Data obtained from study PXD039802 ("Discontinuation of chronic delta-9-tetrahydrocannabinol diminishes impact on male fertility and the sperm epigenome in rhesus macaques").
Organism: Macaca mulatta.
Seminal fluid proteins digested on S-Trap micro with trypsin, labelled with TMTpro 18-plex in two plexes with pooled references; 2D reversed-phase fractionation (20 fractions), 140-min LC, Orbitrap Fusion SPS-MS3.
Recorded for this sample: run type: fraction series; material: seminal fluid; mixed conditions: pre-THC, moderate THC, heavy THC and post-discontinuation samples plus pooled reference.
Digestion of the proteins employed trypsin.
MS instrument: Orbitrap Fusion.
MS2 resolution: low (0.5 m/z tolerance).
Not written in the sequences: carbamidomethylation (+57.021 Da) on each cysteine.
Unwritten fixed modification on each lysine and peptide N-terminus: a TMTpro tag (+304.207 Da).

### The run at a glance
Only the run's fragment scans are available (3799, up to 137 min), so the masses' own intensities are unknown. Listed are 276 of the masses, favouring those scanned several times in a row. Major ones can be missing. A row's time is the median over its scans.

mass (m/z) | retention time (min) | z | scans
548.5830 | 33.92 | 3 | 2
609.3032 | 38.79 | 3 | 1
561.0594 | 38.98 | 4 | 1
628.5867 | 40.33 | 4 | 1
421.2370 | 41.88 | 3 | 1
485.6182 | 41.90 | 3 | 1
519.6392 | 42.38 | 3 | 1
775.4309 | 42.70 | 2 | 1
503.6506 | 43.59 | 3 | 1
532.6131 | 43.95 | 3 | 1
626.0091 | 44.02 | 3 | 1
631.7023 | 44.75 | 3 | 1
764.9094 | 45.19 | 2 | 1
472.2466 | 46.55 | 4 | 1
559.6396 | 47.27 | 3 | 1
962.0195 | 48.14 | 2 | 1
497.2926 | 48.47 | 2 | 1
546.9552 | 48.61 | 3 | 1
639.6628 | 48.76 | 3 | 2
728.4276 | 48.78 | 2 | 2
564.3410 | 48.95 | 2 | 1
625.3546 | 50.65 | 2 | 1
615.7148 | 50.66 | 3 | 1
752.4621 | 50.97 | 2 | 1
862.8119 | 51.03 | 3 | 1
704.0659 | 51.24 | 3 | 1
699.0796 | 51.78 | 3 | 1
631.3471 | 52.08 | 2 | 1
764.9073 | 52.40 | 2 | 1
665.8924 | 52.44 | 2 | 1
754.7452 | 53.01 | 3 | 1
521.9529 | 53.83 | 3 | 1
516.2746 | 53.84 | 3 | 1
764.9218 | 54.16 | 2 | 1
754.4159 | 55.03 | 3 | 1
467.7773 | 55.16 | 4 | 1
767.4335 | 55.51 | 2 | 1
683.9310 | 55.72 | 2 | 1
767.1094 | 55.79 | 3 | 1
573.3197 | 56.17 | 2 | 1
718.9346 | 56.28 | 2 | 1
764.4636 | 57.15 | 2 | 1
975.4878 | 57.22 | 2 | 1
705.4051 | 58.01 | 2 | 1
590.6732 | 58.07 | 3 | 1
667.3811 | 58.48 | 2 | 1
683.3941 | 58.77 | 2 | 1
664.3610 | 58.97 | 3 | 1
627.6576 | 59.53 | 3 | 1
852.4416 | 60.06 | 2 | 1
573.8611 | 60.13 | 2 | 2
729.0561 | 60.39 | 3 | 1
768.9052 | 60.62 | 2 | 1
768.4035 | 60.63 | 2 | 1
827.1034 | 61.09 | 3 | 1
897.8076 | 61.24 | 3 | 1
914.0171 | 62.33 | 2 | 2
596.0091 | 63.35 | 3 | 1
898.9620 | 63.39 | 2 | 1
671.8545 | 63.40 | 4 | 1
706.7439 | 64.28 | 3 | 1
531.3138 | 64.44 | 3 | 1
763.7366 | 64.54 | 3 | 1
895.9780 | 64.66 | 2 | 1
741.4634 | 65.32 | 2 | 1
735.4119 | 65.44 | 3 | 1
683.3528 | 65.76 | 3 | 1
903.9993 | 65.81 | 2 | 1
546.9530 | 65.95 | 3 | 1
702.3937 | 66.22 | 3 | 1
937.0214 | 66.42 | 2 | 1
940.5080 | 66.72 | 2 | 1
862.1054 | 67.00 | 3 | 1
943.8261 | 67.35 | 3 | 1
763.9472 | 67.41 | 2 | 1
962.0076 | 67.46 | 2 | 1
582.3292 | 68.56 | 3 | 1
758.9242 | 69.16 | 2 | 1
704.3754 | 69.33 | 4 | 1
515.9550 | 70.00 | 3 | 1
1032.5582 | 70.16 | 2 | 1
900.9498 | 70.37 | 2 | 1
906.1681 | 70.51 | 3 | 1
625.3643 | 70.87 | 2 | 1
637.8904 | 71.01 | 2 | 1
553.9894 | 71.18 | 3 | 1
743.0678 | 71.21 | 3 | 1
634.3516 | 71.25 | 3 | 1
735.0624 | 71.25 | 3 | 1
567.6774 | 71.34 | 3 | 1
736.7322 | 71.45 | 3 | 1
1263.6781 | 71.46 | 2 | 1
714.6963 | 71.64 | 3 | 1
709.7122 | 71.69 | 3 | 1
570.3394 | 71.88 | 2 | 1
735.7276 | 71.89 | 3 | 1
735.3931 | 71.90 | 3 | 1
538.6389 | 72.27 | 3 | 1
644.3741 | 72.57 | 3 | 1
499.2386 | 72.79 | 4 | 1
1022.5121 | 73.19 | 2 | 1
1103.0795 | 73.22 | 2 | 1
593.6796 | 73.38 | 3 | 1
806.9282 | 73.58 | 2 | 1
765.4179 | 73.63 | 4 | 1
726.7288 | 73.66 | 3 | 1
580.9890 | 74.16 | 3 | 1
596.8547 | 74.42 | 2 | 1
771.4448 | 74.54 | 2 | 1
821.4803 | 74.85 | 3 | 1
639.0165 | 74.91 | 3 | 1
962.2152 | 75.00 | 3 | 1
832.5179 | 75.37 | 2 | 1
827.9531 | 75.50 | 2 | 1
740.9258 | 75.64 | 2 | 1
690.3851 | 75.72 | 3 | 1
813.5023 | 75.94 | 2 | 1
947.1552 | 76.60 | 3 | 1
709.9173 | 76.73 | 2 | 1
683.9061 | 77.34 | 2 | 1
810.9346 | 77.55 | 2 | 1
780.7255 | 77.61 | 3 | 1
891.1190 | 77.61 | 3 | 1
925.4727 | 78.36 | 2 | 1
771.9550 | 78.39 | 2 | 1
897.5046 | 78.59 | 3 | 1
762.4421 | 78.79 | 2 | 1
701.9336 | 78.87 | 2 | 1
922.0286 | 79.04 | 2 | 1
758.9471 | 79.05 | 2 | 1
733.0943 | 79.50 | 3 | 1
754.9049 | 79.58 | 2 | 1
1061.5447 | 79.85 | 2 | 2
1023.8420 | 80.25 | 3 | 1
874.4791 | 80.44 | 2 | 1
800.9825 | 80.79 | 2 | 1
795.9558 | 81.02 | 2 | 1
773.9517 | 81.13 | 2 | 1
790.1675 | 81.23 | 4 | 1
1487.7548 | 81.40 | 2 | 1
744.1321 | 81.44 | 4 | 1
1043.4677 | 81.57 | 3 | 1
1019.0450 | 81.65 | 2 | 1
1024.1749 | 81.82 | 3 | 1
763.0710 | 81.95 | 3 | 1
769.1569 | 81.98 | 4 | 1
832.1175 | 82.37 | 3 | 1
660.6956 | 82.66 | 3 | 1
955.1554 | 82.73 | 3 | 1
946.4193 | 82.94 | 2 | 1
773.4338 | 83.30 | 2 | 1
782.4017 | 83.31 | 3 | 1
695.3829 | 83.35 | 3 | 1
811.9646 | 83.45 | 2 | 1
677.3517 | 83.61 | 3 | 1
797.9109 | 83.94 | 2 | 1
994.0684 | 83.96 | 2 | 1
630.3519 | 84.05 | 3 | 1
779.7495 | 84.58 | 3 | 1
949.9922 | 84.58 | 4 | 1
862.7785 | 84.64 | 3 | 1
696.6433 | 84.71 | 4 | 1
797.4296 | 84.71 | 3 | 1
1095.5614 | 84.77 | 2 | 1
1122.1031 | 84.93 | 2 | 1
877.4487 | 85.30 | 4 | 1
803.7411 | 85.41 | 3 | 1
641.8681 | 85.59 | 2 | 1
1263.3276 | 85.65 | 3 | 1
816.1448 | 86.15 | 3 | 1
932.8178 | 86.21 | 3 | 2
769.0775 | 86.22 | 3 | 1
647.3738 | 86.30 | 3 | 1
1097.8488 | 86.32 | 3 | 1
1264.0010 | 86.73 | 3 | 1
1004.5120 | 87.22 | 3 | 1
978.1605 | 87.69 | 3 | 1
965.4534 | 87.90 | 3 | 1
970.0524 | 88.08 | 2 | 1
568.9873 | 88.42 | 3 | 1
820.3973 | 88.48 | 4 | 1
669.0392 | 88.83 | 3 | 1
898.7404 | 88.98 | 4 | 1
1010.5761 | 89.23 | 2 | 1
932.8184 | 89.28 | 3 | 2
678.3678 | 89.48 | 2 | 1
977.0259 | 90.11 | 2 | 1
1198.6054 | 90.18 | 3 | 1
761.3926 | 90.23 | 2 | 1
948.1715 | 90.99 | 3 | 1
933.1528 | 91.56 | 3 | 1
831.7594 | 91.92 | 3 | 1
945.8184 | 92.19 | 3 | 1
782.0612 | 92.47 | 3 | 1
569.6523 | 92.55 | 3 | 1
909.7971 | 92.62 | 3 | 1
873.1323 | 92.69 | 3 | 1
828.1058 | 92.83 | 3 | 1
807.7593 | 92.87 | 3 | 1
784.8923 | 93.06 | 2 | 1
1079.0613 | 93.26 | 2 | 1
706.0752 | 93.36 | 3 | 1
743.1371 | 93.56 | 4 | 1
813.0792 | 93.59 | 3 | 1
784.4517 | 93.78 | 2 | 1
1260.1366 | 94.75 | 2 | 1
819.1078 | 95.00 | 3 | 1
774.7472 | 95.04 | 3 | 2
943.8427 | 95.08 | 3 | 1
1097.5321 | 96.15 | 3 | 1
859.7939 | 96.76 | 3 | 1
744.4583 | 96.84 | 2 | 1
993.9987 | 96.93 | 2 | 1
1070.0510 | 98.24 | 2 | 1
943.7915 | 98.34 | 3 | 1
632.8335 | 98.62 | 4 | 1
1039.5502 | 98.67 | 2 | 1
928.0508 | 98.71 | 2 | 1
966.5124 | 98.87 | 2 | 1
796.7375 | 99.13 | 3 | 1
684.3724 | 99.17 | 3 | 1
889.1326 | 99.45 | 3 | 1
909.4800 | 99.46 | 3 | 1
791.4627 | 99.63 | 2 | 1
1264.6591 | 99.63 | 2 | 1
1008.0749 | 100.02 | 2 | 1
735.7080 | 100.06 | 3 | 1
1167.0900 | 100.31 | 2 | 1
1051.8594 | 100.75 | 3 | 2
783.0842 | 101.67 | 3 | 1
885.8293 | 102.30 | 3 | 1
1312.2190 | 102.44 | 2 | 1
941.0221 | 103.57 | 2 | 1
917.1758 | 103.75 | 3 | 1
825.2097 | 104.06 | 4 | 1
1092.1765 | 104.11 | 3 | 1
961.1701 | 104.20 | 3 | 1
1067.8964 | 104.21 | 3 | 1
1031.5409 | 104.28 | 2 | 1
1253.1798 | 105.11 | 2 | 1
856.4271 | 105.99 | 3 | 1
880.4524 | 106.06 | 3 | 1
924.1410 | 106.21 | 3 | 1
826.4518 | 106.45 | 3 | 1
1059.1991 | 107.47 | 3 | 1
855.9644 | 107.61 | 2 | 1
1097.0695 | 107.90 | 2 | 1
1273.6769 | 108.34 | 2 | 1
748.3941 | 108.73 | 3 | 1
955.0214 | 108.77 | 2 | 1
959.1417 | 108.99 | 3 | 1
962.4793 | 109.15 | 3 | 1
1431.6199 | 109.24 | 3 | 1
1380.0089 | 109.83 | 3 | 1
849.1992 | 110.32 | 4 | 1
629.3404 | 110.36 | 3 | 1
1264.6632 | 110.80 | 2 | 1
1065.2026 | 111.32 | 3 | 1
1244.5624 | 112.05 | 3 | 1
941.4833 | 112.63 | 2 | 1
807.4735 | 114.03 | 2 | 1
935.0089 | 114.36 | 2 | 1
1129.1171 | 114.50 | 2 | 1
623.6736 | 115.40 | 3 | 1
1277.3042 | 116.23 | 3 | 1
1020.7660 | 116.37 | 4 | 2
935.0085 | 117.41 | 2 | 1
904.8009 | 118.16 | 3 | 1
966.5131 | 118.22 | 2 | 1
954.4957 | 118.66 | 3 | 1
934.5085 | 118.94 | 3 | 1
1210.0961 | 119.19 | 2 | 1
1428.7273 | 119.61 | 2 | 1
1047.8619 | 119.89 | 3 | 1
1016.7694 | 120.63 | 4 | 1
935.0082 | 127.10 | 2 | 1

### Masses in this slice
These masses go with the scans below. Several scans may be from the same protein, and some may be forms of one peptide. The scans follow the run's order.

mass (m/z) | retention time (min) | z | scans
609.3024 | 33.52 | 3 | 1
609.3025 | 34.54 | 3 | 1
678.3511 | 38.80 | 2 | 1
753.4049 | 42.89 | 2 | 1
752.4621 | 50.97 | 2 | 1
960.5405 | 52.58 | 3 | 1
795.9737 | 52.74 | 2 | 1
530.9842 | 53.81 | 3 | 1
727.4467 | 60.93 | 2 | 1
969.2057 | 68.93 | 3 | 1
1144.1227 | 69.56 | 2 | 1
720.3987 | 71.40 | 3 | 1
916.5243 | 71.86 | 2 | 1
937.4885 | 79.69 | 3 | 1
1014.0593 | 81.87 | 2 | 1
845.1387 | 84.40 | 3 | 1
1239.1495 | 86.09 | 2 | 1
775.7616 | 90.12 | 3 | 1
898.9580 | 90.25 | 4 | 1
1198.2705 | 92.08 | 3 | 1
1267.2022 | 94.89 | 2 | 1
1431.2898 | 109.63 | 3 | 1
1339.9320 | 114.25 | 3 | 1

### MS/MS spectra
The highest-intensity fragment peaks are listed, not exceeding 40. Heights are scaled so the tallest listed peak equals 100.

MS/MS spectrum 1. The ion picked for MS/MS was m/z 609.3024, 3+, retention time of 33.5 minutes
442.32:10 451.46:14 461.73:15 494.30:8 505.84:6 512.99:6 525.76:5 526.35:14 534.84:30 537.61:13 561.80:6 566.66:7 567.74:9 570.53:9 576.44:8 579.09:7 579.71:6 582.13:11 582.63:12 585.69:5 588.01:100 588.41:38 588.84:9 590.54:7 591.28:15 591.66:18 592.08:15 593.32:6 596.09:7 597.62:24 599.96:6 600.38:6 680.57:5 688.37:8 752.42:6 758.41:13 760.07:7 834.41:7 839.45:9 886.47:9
Candidate: HM[+15.9949]YSTQM[+15.9949]CK (confidence 99%)
Source protein: Prostate and testis expressed 4 (PATE4, G7NCX6)
Assignments: [(451.46, "y1"), (758.41, "y3"), (886.47, "y4"), (494.30, "y5++"), (442.32, "b1"), (752.42, "b3"), (839.45, "b4"), (534.84, "b6++"), (688.37, "b8++"), (461.73, "b5-H2O++")]

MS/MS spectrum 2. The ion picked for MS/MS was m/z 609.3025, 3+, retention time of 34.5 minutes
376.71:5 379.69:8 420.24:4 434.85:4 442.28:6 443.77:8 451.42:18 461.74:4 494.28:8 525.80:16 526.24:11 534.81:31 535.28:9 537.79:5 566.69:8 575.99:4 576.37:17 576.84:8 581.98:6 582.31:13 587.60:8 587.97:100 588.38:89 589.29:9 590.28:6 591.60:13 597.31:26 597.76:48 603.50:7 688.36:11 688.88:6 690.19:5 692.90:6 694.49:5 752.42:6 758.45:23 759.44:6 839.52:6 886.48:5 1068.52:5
The same precursor as scan 1. Shared peaks include that scan's b3, b4, b6++, b8++, y1, y3, y4 and y5++.
Candidate: HM[+15.9949]YSTQM[+15.9949]CK (confidence 99%)
Source protein: Prostate and testis expressed 4 (PATE4, G7NCX6)
Assignments: [(451.42, "y1"), (758.45, "y3"), (379.69, "y3++"), (886.48, "y4"), (443.77, "y4++"), (494.28, "y5++"), (537.79, "y6++"), (692.90, "y8++"), (442.28, "b1"), (752.42, "b3"), (376.71, "b3++"), (839.52, "b4"), (420.24, "b4++"), (1068.52, "b6"), (534.81, "b6++"), (688.36, "b8++"), (461.74, "b5-H2O++"), (525.80, "b6-H2O++"), (759.44, "y3 iso1")]

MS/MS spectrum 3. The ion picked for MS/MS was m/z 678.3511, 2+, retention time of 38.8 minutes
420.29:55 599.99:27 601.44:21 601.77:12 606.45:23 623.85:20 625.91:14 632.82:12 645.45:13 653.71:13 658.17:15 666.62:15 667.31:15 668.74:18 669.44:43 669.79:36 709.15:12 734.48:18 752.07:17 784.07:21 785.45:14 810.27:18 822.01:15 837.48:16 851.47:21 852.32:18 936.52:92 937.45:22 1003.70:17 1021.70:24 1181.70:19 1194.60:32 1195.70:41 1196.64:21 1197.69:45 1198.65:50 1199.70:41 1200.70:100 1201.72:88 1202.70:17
Candidate: DVSQSSICR (confidence 99%)
Source protein: Semenogelin II (A0A5F8AN13)
Assignments: [(837.48, "y7"), (936.52, "y8"), (420.29, "b1"), (606.45, "b3"), (734.48, "b4"), (1021.70, "b7"), (1181.70, "b8"), (1003.70, "b7-H2O"), (669.44, "parent-H2O++"), (937.45, "y8 iso1")]

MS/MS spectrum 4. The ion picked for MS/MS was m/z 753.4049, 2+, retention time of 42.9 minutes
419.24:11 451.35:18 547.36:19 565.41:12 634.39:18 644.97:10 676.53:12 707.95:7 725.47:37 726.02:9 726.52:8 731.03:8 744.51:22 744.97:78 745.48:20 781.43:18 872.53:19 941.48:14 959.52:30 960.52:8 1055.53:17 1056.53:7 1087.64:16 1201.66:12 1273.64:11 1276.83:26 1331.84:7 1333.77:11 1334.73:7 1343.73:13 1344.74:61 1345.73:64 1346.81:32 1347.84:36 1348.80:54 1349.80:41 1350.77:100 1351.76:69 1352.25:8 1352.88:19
Candidate: NQSFCNK (confidence 99%)
Source protein: Acrosomal vesicle protein 1 (ACRV1, F6VYA2)
Assignments: [(451.35, "y1"), (565.41, "y2"), (725.47, "y3"), (872.53, "y4"), (959.52, "y5"), (1087.64, "y6"), (419.24, "b1"), (547.36, "b2"), (634.39, "b3"), (781.43, "b4"), (941.48, "b5"), (1055.53, "b6"), (744.51, "parent-H2O++"), (960.52, "y5 iso1"), (1056.53, "b6 iso1")]

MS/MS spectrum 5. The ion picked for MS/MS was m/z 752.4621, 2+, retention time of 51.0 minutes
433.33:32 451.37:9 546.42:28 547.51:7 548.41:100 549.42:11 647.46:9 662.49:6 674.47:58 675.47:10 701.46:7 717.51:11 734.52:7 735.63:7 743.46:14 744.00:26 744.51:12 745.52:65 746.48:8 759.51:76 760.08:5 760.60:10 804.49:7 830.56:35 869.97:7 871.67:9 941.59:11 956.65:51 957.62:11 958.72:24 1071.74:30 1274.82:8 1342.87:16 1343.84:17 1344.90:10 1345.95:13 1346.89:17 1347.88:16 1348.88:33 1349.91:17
Candidate: QIQAPNPK (confidence 99%)
Source protein: Semenogelin II (A0A5F8AN13)
Assignments: [(451.37, "y1"), (548.41, "y2"), (662.49, "y3"), (759.51, "y4"), (830.56, "y5"), (958.72, "y6"), (1071.74, "y7"), (433.33, "b1"), (546.42, "b2"), (674.47, "b3"), (745.52, "b4"), (956.65, "b6"), (941.59, "y6-NH3"), (717.51, "a4"), (743.46, "parent-H2O++"), (547.51, "b2 iso1"), (549.42, "y2 iso1"), (675.47, "b3 iso1"), (746.48, "b4 iso1"), (957.62, "b6 iso1")]

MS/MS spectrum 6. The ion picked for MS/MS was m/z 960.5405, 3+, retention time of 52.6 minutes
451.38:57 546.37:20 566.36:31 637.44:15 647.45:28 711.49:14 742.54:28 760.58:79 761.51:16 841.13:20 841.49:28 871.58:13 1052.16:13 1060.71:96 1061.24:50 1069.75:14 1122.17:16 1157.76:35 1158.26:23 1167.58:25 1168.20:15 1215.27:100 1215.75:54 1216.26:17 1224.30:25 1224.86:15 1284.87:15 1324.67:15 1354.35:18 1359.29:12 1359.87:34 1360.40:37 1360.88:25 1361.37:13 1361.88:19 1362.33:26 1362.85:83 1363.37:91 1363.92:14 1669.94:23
Candidate: QITIPSQEQEHSQKAN[+0.9840]K (confidence 99%)
Source protein: Semenogelin II (A0A5F8AN13)
Assignments: [(451.38, "y1"), (566.36, "y2"), (637.44, "y3"), (1069.75, "y4"), (1284.87, "y6"), (711.49, "y7++"), (1060.71, "y13++"), (1167.58, "y15++"), (1224.30, "y16++"), (546.37, "b2"), (647.45, "b3"), (760.58, "b4"), (1122.17, "b14++"), (1157.76, "b15++"), (1215.27, "b16++"), (742.54, "b4-H2O"), (761.51, "b4 iso1")]

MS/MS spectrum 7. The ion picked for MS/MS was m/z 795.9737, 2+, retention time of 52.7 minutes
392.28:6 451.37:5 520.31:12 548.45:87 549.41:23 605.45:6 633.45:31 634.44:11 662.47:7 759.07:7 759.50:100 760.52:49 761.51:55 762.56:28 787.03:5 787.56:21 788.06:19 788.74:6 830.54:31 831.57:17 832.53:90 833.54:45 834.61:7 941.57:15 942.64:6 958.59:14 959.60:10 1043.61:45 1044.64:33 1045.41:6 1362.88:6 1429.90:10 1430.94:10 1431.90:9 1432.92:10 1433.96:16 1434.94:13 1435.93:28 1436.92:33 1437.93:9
Compared with scan 5, the neutral mass is about 87.02 Da heavier. The peaks in common include scan 5's y1, y2, y3, y4, y5 and y6. Moved by the same mass: that scan's b1 to 520.31 (b2 here), b2 to 633.45 (b3 here), b3 to 761.51 (b4 here), b4 to 832.53 (b5 here), b6 to 1043.61 (b7 here).
Candidate: SQIQAPNPK (confidence 99%)
Source protein: Semenogelin II (A0A5F8AN13)
Assignments: [(451.37, "y1"), (548.45, "y2"), (662.47, "y3"), (759.50, "y4"), (830.54, "y5"), (958.59, "y6"), (392.28, "b1"), (520.31, "b2"), (633.45, "b3"), (761.51, "b4"), (832.53, "b5"), (1043.61, "b7"), (941.57, "y6-NH3"), (605.45, "a3"), (787.03, "parent-H2O++"), (549.41, "y2 iso1"), (634.44, "b3 iso1"), (760.52, "y4 iso1"), (762.56, "b4 iso1"), (831.57, "y5 iso1"), (833.54, "b5 iso1"), (942.64, "y6-NH3 iso1"), (959.60, "y6 iso1"), (1044.64, "b7 iso1")]

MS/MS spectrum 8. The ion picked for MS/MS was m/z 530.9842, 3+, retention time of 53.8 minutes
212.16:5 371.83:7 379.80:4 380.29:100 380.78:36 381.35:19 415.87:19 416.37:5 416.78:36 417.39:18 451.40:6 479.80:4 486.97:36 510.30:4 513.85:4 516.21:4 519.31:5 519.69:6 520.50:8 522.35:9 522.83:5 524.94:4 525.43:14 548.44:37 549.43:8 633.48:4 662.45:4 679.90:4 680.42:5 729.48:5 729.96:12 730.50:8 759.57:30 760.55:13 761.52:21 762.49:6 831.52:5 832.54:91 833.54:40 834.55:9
Same neutral mass as scan 7, in a different charge state. Recurring here: scan 7's b2, b3, b4, b5, y1, y2, y3 and y4.
Candidate: SQIQAPNPK (confidence 99%)
Source protein: Semenogelin II (A0A5F8AN13)
Assignments: [(451.40, "y1"), (548.44, "y2"), (662.45, "y3"), (759.57, "y4"), (380.29, "y4++"), (415.87, "y5++"), (479.80, "y6++"), (520.50, "b2"), (633.48, "b3"), (761.52, "b4"), (832.54, "b5"), (416.78, "b5++"), (522.35, "b7++"), (525.43, "parent-H2O+++"), (549.43, "y2 iso1"), (760.55, "y4 iso1"), (762.49, "b4 iso1"), (833.54, "b5 iso1")]

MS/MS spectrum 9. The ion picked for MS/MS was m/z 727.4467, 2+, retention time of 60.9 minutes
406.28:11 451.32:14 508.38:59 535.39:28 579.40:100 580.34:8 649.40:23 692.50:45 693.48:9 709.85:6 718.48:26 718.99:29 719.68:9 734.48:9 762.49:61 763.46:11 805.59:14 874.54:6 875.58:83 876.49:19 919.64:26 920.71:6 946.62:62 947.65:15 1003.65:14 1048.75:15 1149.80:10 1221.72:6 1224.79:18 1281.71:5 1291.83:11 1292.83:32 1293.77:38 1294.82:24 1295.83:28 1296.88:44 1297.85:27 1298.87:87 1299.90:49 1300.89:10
Candidate: TENLIAGK (confidence 99%)
Source protein: Semenogelin II (A0A5F8AN13)
Assignments: [(451.32, "y1"), (508.38, "y2"), (579.40, "y3"), (692.50, "y4"), (805.59, "y5"), (919.64, "y6"), (1048.75, "y7"), (406.28, "b1"), (535.39, "b2"), (649.40, "b3"), (762.49, "b4"), (875.58, "b5"), (946.62, "b6"), (1003.65, "b7"), (734.48, "a4"), (718.48, "parent-H2O++"), (580.34, "y3 iso1"), (693.48, "y4 iso1"), (763.46, "b4 iso1"), (876.49, "b5 iso1"), (920.71, "y6 iso1"), (947.65, "b6 iso1")]

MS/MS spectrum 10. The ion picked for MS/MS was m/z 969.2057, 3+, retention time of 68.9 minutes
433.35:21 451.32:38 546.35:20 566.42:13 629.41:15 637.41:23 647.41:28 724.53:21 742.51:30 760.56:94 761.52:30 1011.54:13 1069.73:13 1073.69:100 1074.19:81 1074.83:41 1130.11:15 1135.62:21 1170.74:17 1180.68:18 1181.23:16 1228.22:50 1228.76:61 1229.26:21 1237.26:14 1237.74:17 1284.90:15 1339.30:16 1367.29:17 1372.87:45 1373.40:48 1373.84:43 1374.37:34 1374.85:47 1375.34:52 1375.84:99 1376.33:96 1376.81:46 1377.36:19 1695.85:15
Candidate: QITIPSQEQEYSQKAN[+0.9840]K (confidence 98%)
Source protein: Semenogelin II (A0A5F8AN13)
Assignments: [(451.32, "y1"), (566.42, "y2"), (637.41, "y3"), (1069.73, "y4"), (1284.90, "y6"), (724.53, "y7++"), (1073.69, "y13++"), (1130.11, "y14++"), (1180.68, "y15++"), (1237.26, "y16++"), (546.35, "b2"), (647.41, "b3"), (760.56, "b4"), (1170.74, "b15++"), (1228.22, "b16++"), (629.41, "b3-H2O"), (742.51, "b4-H2O"), (433.35, "b1 or y1-H2O"), (761.52, "b4 iso1")]

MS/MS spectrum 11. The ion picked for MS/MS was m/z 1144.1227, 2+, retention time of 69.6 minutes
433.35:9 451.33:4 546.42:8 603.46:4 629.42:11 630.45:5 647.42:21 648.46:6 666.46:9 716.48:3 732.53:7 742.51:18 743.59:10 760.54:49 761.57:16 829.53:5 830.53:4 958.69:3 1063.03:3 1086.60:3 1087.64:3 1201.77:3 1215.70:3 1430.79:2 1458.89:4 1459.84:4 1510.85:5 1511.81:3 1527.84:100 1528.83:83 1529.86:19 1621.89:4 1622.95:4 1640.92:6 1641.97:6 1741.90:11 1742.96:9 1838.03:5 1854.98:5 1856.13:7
Compared with scan 10, this peptide measures about 618.36 Da lighter. Shared peaks include scan 10's b2, b3, b4 and y1. Moved by the same mass: scan 10's y6 to 666.46 (y3 here).
Candidate: QITIPSQEQEYSQK (confidence 99%)
Source protein: Semenogelin II (A0A5F8AN13)
Assignments: [(451.33, "y1"), (666.46, "y3"), (829.53, "y4"), (958.69, "y5"), (1086.60, "y6"), (1215.70, "y7"), (1527.84, "y10"), (1640.92, "y11"), (1741.90, "y12"), (1854.98, "y13"), (433.35, "b1"), (546.42, "b2"), (647.42, "b3"), (760.54, "b4"), (1201.77, "b8"), (1458.89, "b10"), (1621.89, "b11"), (1510.85, "y10-NH3"), (1622.95, "y11-H2O"), (1838.03, "y13-NH3"), (629.42, "b3-H2O"), (742.51, "b4-H2O"), (732.53, "a4"), (761.57, "b4 iso1"), (1087.64, "y6 iso1"), (1459.84, "b10 iso1"), (1511.81, "y10-NH3 iso1"), (1528.83, "y10 iso1"), (1641.97, "y11 iso1"), (1742.96, "y12 iso1")]

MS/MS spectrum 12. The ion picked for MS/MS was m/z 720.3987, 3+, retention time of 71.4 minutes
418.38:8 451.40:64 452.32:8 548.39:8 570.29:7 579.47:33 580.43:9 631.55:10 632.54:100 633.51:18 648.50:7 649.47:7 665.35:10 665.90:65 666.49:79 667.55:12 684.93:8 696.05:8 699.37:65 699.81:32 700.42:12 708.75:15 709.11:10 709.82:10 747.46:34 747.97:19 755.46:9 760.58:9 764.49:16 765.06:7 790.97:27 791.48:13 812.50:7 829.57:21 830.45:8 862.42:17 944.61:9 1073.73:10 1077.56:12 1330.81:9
Against scan 11, the neutral mass is about 128.06 Da lighter. Recurring here: that scan's y1, y3 and y4. Moved by the same mass: scan 11's b2 to 418.38 (b1 here), b4 to 632.54 (b3 here), b8 to 1073.73 (b7 here), b10 to 1330.81 (b9 here).
Candidate: ITIPSQEQEYSQK (confidence 99%)
Source protein: Semenogelin II (A0A5F8AN13)
Assignments: [(451.40, "y1"), (579.47, "y2"), (666.49, "y3"), (829.57, "y4"), (764.49, "y10++"), (418.38, "b1"), (632.54, "b3"), (944.61, "b6"), (1073.73, "b7"), (1330.81, "b9"), (665.90, "b9++"), (747.46, "b10++"), (790.97, "b11++"), (648.50, "y3-H2O"), (755.46, "y10-H2O++"), (452.32, "y1 iso1"), (580.43, "y2 iso1"), (633.51, "b3 iso1"), (667.55, "y3 iso1"), (830.45, "y4 iso1")]

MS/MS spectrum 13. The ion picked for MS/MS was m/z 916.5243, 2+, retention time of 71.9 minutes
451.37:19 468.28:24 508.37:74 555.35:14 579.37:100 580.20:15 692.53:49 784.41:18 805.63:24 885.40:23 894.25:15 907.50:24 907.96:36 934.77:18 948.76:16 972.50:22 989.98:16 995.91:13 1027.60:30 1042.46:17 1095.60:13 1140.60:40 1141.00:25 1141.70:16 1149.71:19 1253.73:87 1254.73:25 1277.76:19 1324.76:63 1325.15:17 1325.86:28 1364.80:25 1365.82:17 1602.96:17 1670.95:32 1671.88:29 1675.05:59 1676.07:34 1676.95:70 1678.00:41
Relative to scan 9, this peptide measures about 378.16 Da heavier. Shared peaks include that scan's y1, y2, y3, y4 and y5. Shifted by that mass: that scan's b1 to 784.41 (b4 here), b3 to 1027.60 (b6 here), b4 to 1140.60 (b7 here), b5 to 1253.73 (b8 here), b6 to 1324.76 (b9 here).
Candidate: YSQTENLIAGK (confidence 99%)
Source protein: Semenogelin II (A0A5F8AN13)
Assignments: [(451.37, "y1"), (508.37, "y2"), (579.37, "y3"), (692.53, "y4"), (805.63, "y5"), (1149.71, "y8"), (1277.76, "y9"), (1364.80, "y10"), (468.28, "b1"), (555.35, "b2"), (784.41, "b4"), (1027.60, "b6"), (1140.60, "b7"), (1253.73, "b8"), (1324.76, "b9"), (907.96, "parent-H2O++"), (580.20, "y3 iso1"), (1254.73, "b8 iso1"), (1365.82, "y10 iso1")]

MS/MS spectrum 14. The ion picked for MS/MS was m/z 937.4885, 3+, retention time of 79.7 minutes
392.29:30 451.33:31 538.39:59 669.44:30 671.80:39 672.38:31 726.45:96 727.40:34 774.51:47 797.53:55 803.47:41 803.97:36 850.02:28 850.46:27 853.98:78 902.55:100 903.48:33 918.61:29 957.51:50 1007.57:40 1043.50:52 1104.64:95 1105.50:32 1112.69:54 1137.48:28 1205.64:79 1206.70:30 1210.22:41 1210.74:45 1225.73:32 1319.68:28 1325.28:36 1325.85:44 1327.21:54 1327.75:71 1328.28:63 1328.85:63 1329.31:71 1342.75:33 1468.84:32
Candidate: SPVGEQPILNEHTFCAGMSK (confidence 99%)
Source protein: Peptidase S1 domain-containing protein (EGK_12957, G7NQN4)
Assignments: [(451.33, "y1"), (538.39, "y2"), (669.44, "y3"), (726.45, "y4"), (797.53, "y5"), (957.51, "y6"), (1104.64, "y7"), (1205.64, "y8"), (1342.75, "y9"), (850.02, "y12++"), (1210.22, "y19++"), (392.29, "b1"), (774.51, "b5"), (902.55, "b6"), (1112.69, "b8"), (1225.73, "b9"), (1468.84, "b11"), (803.47, "b12++"), (853.98, "b13++"), (1007.57, "b15++"), (1043.50, "b16++"), (1137.48, "b18++"), (918.61, "b14-H2O++"), (727.40, "y4 iso1"), (903.48, "b6 iso1"), (1105.50, "y7 iso1"), (1206.70, "y8 iso1")]

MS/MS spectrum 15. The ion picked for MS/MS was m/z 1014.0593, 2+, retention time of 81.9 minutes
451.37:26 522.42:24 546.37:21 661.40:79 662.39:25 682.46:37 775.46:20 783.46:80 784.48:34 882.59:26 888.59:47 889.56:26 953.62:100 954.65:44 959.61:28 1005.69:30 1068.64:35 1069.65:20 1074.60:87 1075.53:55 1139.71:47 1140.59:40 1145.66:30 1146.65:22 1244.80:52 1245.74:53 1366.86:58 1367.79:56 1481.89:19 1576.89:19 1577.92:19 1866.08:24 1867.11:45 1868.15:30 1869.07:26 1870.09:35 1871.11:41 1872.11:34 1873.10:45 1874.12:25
Candidate: LQDNIADAVTCAK (confidence 99%)
Source protein: Lysozyme C (LYZ, P30201)
Assignments: [(451.37, "y1"), (522.42, "y2"), (682.46, "y3"), (783.46, "y4"), (882.59, "y5"), (953.62, "y6"), (1068.64, "y7"), (1139.71, "y8"), (1366.86, "y10"), (1481.89, "y11"), (546.37, "b2"), (661.40, "b3"), (775.46, "b4"), (888.59, "b5"), (959.61, "b6"), (1074.60, "b7"), (1145.66, "b8"), (1244.80, "b9"), (1576.89, "b12"), (662.39, "b3 iso1"), (784.48, "y4 iso1"), (889.56, "b5 iso1"), (954.65, "y6 iso1"), (1069.65, "y7 iso1"), (1075.53, "b7 iso1"), (1140.59, "y8 iso1"), (1146.65, "b8 iso1"), (1367.79, "y10 iso1"), (1577.92, "b12 iso1")]

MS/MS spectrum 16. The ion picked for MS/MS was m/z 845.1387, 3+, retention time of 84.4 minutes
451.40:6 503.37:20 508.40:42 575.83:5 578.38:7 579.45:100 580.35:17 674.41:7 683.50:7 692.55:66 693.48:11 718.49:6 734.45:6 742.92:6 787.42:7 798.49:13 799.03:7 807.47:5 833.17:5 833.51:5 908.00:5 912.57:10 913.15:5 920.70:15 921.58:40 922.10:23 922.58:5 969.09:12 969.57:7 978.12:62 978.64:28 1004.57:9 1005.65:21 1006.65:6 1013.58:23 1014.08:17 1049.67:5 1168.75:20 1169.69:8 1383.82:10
Relative to scan 13, the neutral mass is about 701.36 Da heavier. Shared peaks include scan 13's y1, y2, y3 and y4.
Candidate: VVSQSSIYSQTEN[+0.9840]LIAGK (confidence 90%)
Source protein: Semenogelin II (A0A5F8AN13)
Assignments: [(451.40, "y1"), (508.40, "y2"), (579.45, "y3"), (692.55, "y4"), (920.70, "y6"), (1049.67, "y7"), (575.83, "y8++"), (503.37, "b2"), (718.49, "b4"), (1005.65, "b7"), (1168.75, "b8"), (1383.82, "b10"), (742.92, "b11++"), (807.47, "b12++"), (921.58, "b14++"), (978.12, "b15++"), (1013.58, "b16++"), (798.49, "b12-H2O++"), (912.57, "b14-H2O++"), (969.09, "b15-H2O++"), (1004.57, "b16-H2O++"), (580.35, "y3 iso1"), (693.48, "y4 iso1"), (1006.65, "b7 iso1"), (1169.69, "b8 iso1")]

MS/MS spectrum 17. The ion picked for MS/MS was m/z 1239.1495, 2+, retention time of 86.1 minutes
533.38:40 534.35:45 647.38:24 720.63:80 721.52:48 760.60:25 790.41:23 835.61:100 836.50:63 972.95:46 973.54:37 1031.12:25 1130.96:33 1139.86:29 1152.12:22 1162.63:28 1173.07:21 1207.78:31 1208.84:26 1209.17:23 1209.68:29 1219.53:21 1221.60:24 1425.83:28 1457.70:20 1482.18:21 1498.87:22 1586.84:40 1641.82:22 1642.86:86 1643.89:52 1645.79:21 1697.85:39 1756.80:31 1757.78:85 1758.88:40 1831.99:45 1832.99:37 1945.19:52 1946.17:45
Candidate: unidentified

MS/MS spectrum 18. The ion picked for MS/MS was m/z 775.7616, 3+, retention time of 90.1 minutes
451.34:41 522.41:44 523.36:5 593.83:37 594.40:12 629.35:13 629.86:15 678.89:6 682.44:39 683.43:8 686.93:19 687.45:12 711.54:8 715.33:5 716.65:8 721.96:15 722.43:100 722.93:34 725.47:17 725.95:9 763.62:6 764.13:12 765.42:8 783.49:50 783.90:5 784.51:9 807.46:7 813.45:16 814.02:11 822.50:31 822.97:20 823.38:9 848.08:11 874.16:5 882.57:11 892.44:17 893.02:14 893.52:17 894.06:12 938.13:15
Against scan 15, this peptide measures about 298.16 Da heavier. The peaks in common include that scan's y1, y2, y3, y4 and y5.
Candidate: NALLQDNIADAVTCAK (confidence 90%)
Source protein: Lysozyme C (LYZ, P30201)
Assignments: [(451.34, "y1"), (522.41, "y2"), (682.44, "y3"), (783.49, "y4"), (882.57, "y5"), (716.65, "b4"), (593.83, "b8++"), (629.35, "b9++"), (686.93, "b10++"), (722.43, "b11++"), (822.50, "b13++"), (938.13, "b15++"), (765.42, "y4-H2O"), (813.45, "b13-H2O++"), (523.36, "y2 iso1"), (683.43, "y3 iso1")]

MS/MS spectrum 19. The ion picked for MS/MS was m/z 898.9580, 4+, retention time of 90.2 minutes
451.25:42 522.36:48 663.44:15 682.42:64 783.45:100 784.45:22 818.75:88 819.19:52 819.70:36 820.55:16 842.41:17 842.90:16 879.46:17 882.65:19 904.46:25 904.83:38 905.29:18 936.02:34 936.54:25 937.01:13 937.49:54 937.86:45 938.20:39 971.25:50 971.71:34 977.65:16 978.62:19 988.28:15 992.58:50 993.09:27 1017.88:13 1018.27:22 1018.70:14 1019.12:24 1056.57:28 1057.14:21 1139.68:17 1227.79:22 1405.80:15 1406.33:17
Compared with scan 18, the neutral mass is about 1267.54 Da heavier. The peaks in common include scan 18's y1, y2, y3, y4 and y5. Shifted by that mass, divided by the ion's charge: scan 18's b8++ to 1227.79 (b20++ here).
Candidate: TPGAVNACHISCNALLQDNIADAVTCAK (confidence 90%)
Source protein: Lysozyme C (LYZ, P30201)
Assignments: [(451.25, "y1"), (522.36, "y2"), (682.42, "y3"), (783.45, "y4"), (882.65, "y5"), (1139.68, "y8"), (988.28, "y24+++"), (663.44, "b10++"), (879.46, "b14++"), (936.02, "b15++"), (992.58, "b16++"), (1056.57, "b17++"), (1227.79, "b20++"), (1405.80, "b24++"), (784.45, "y4 iso1")]

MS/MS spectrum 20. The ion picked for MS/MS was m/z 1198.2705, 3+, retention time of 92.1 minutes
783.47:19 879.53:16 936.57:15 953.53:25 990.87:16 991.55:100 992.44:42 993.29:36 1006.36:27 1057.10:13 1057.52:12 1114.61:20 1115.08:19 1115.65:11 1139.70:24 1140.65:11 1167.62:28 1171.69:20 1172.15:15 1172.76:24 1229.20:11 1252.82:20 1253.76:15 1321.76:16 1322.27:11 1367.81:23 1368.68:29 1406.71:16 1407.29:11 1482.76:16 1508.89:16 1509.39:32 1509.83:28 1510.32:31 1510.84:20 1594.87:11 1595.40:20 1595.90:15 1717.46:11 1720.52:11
The same neutral mass as scan 19, in a different charge state, but 2 min later. Recurring here: that scan's b14++, y4 and y8.
Candidate: TPGAVNACHISCNALLQDNIADAVTCAK (confidence 60%)
Source protein: Lysozyme C (LYZ, P30201), if the peptide is right
Assignments: [(783.47, "y4"), (953.53, "y6"), (1139.70, "y8"), (1252.82, "y9"), (879.53, "b14++"), (1057.52, "b8-H2O or y27-H2O+++"), (1140.65, "y8 iso1"), (1253.76, "y9 iso1")]

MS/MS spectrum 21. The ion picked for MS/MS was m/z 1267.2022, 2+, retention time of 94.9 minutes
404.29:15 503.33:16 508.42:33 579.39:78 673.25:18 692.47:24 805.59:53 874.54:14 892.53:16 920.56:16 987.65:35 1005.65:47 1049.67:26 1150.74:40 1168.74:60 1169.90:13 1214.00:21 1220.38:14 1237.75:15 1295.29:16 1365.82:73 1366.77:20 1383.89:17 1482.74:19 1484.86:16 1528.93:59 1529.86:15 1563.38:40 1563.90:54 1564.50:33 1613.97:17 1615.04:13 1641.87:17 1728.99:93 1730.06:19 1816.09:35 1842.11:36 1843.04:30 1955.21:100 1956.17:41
The same neutral mass as scan 16, in a different charge state, but 10 min later. Shared peaks include scan 16's b7, b8, b10, y2, y3, y4, y6 and y7.
Candidate: VVSQSSIYSQTEN[+0.9840]LIAGK (confidence 98%)
Source protein: Semenogelin II (A0A5F8AN13)
Assignments: [(508.42, "y2"), (579.39, "y3"), (692.47, "y4"), (920.56, "y6"), (1049.67, "y7"), (1150.74, "y8"), (1365.82, "y10"), (1528.93, "y11"), (1641.87, "y12"), (1728.99, "y13"), (1816.09, "y14"), (404.29, "b1"), (503.33, "b2"), (892.53, "b6"), (1005.65, "b7"), (1168.74, "b8"), (1383.89, "b10"), (1484.86, "b11"), (1613.97, "b12"), (1842.11, "b14"), (1955.21, "b15"), (874.54, "b6-H2O"), (987.65, "b7-H2O"), (1237.75, "b9-H2O"), (805.59, "y5 or b5"), (1169.90, "b8 iso1"), (1529.86, "y11 iso1"), (1615.04, "b12 iso1"), (1730.06, "y13 iso1"), (1843.04, "b14 iso1"), (1956.17, "b15 iso1")]

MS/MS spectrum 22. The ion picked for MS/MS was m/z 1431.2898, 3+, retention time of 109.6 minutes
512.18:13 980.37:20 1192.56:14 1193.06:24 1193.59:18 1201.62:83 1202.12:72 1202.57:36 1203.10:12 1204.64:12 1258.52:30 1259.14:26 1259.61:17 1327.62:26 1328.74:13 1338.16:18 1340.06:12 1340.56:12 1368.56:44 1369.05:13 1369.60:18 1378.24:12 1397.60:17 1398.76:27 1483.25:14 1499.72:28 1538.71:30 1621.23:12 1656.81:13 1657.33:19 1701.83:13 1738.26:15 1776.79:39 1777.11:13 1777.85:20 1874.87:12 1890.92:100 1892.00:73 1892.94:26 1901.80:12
Candidate: WESNYNTQATNYNPGDQSTDYGIFQINSHYWCN (confidence 90%)
Source protein: Lysozyme C (LYZ, P30201)
Assignments: [(980.37, "y7"), (1368.56, "y10"), (1538.71, "y12"), (1701.83, "y13"), (1201.62, "y20++"), (1258.52, "y21++"), (1340.06, "y22++"), (1483.25, "y25++"), (1327.62, "b8"), (1398.76, "b9"), (1499.72, "b10"), (1776.79, "b12"), (1890.92, "b13"), (1656.81, "b26++"), (1192.56, "y20-H2O++"), (1369.05, "b21-H2O++ or b21-NH3++"), (1328.74, "b8 iso1"), (1892.00, "b13 iso1")]

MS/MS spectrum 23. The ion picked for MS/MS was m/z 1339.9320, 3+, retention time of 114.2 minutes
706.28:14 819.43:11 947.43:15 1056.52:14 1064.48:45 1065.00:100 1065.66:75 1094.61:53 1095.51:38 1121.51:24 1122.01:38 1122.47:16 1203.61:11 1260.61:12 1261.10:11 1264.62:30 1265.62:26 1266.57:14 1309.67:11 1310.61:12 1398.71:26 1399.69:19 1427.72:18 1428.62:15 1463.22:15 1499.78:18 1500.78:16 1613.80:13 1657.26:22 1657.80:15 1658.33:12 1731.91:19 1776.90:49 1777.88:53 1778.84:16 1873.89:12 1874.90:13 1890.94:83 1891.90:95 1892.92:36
Relative to scan 22, the neutral mass is about 274.07 Da lighter. The peaks in common include scan 22's b9, b10, b12 and b13. Moved by the same mass, divided by the ion's charge: that scan's y7 to 706.28 (y5 here), y10 to 1094.61 (y8 here), y12 to 1264.62 (y10 here), y13 to 1427.72 (y11 here), y20++ to 1064.48 (y18++ here).
Candidate: WESNYNTQATNYNPGDQSTDYGIFQINSHYW (confidence 90%)
Source protein: Lysozyme C (LYZ, P30201)
Assignments: [(706.28, "y5"), (819.43, "y6"), (947.43, "y7"), (1094.61, "y8"), (1264.62, "y10"), (1427.72, "y11"), (1064.48, "y18++"), (1121.51, "y19++"), (1398.71, "b9"), (1499.78, "b10"), (1613.80, "b11"), (1776.90, "b12"), (1890.94, "b13"), (1309.67, "b8-H2O"), (1873.89, "b13-NH3"), (1310.61, "y22++ or b8-NH3"), (1095.51, "y8 iso1"), (1265.62, "y10 iso1"), (1399.69, "b9 iso1"), (1428.62, "y11 iso1"), (1500.78, "b10 iso1"), (1777.88, "b12 iso1"), (1874.90, "b13-NH3 iso1"), (1891.90, "b13 iso1")]

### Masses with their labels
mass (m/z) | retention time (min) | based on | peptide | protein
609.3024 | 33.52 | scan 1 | HM[+15.9949]YSTQM[+15.9949]CK | PATE4
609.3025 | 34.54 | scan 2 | HM[+15.9949]YSTQM[+15.9949]CK | PATE4
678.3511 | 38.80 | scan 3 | DVSQSSICR | Semenogelin II (A0A5F8AN13)
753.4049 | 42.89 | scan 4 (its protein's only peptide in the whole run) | NQSFCNK | ACRV1 (rests on one peptide)
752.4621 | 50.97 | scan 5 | QIQAPNPK | Semenogelin II (A0A5F8AN13)
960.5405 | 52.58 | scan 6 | QITIPSQEQEHSQKAN[+0.9840]K | Semenogelin II (A0A5F8AN13)
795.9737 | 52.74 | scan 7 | SQIQAPNPK | Semenogelin II (A0A5F8AN13)
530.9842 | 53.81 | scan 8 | SQIQAPNPK | Semenogelin II (A0A5F8AN13)
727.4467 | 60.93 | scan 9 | TENLIAGK | Semenogelin II (A0A5F8AN13)
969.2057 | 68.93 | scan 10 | QITIPSQEQEYSQKAN[+0.9840]K | Semenogelin II (A0A5F8AN13)
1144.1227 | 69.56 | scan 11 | QITIPSQEQEYSQK | Semenogelin II (A0A5F8AN13)
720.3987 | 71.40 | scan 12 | ITIPSQEQEYSQK | Semenogelin II (A0A5F8AN13)
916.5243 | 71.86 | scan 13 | YSQTENLIAGK | Semenogelin II (A0A5F8AN13)
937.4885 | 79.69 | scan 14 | SPVGEQPILNEHTFCAGMSK | Peptidase S1 domain-containing protein (G7NQN4)
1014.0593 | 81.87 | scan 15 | LQDNIADAVTCAK | LYZ
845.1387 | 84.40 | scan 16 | VVSQSSIYSQTEN[+0.9840]LIAGK | Semenogelin II (A0A5F8AN13)
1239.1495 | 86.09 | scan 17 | no label | -
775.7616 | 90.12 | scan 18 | NALLQDNIADAVTCAK | LYZ
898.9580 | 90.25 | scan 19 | TPGAVNACHISCNALLQDNIADAVTCAK | LYZ
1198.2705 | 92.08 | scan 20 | TPGAVNACHISCNALLQDNIADAVTCAK (uncertain) | LYZ, if the peptide is right
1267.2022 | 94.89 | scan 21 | VVSQSSIYSQTEN[+0.9840]LIAGK | Semenogelin II (A0A5F8AN13)
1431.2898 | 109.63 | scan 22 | WESNYNTQATNYNPGDQSTDYGIFQINSHYWCN | LYZ
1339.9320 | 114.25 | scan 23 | WESNYNTQATNYNPGDQSTDYGIFQINSHYW | LYZ

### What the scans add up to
- Scans 3, 5, 6, 7, 8, 9, 10, 11, 12, 13, 16 and 21: 10 peptides of Semenogelin II (A0A5F8AN13). These scans cover residues 422-430, 443-459, 563-579 and 662-688 of its 756 residues.
- Scans 15, 18, 19, 22 and 23: 5 peptides of Lysozyme C (LYZ, P30201). These scans cover residues 52-84 and 88-115 of its 148 residues. Scan 20 may belong here too.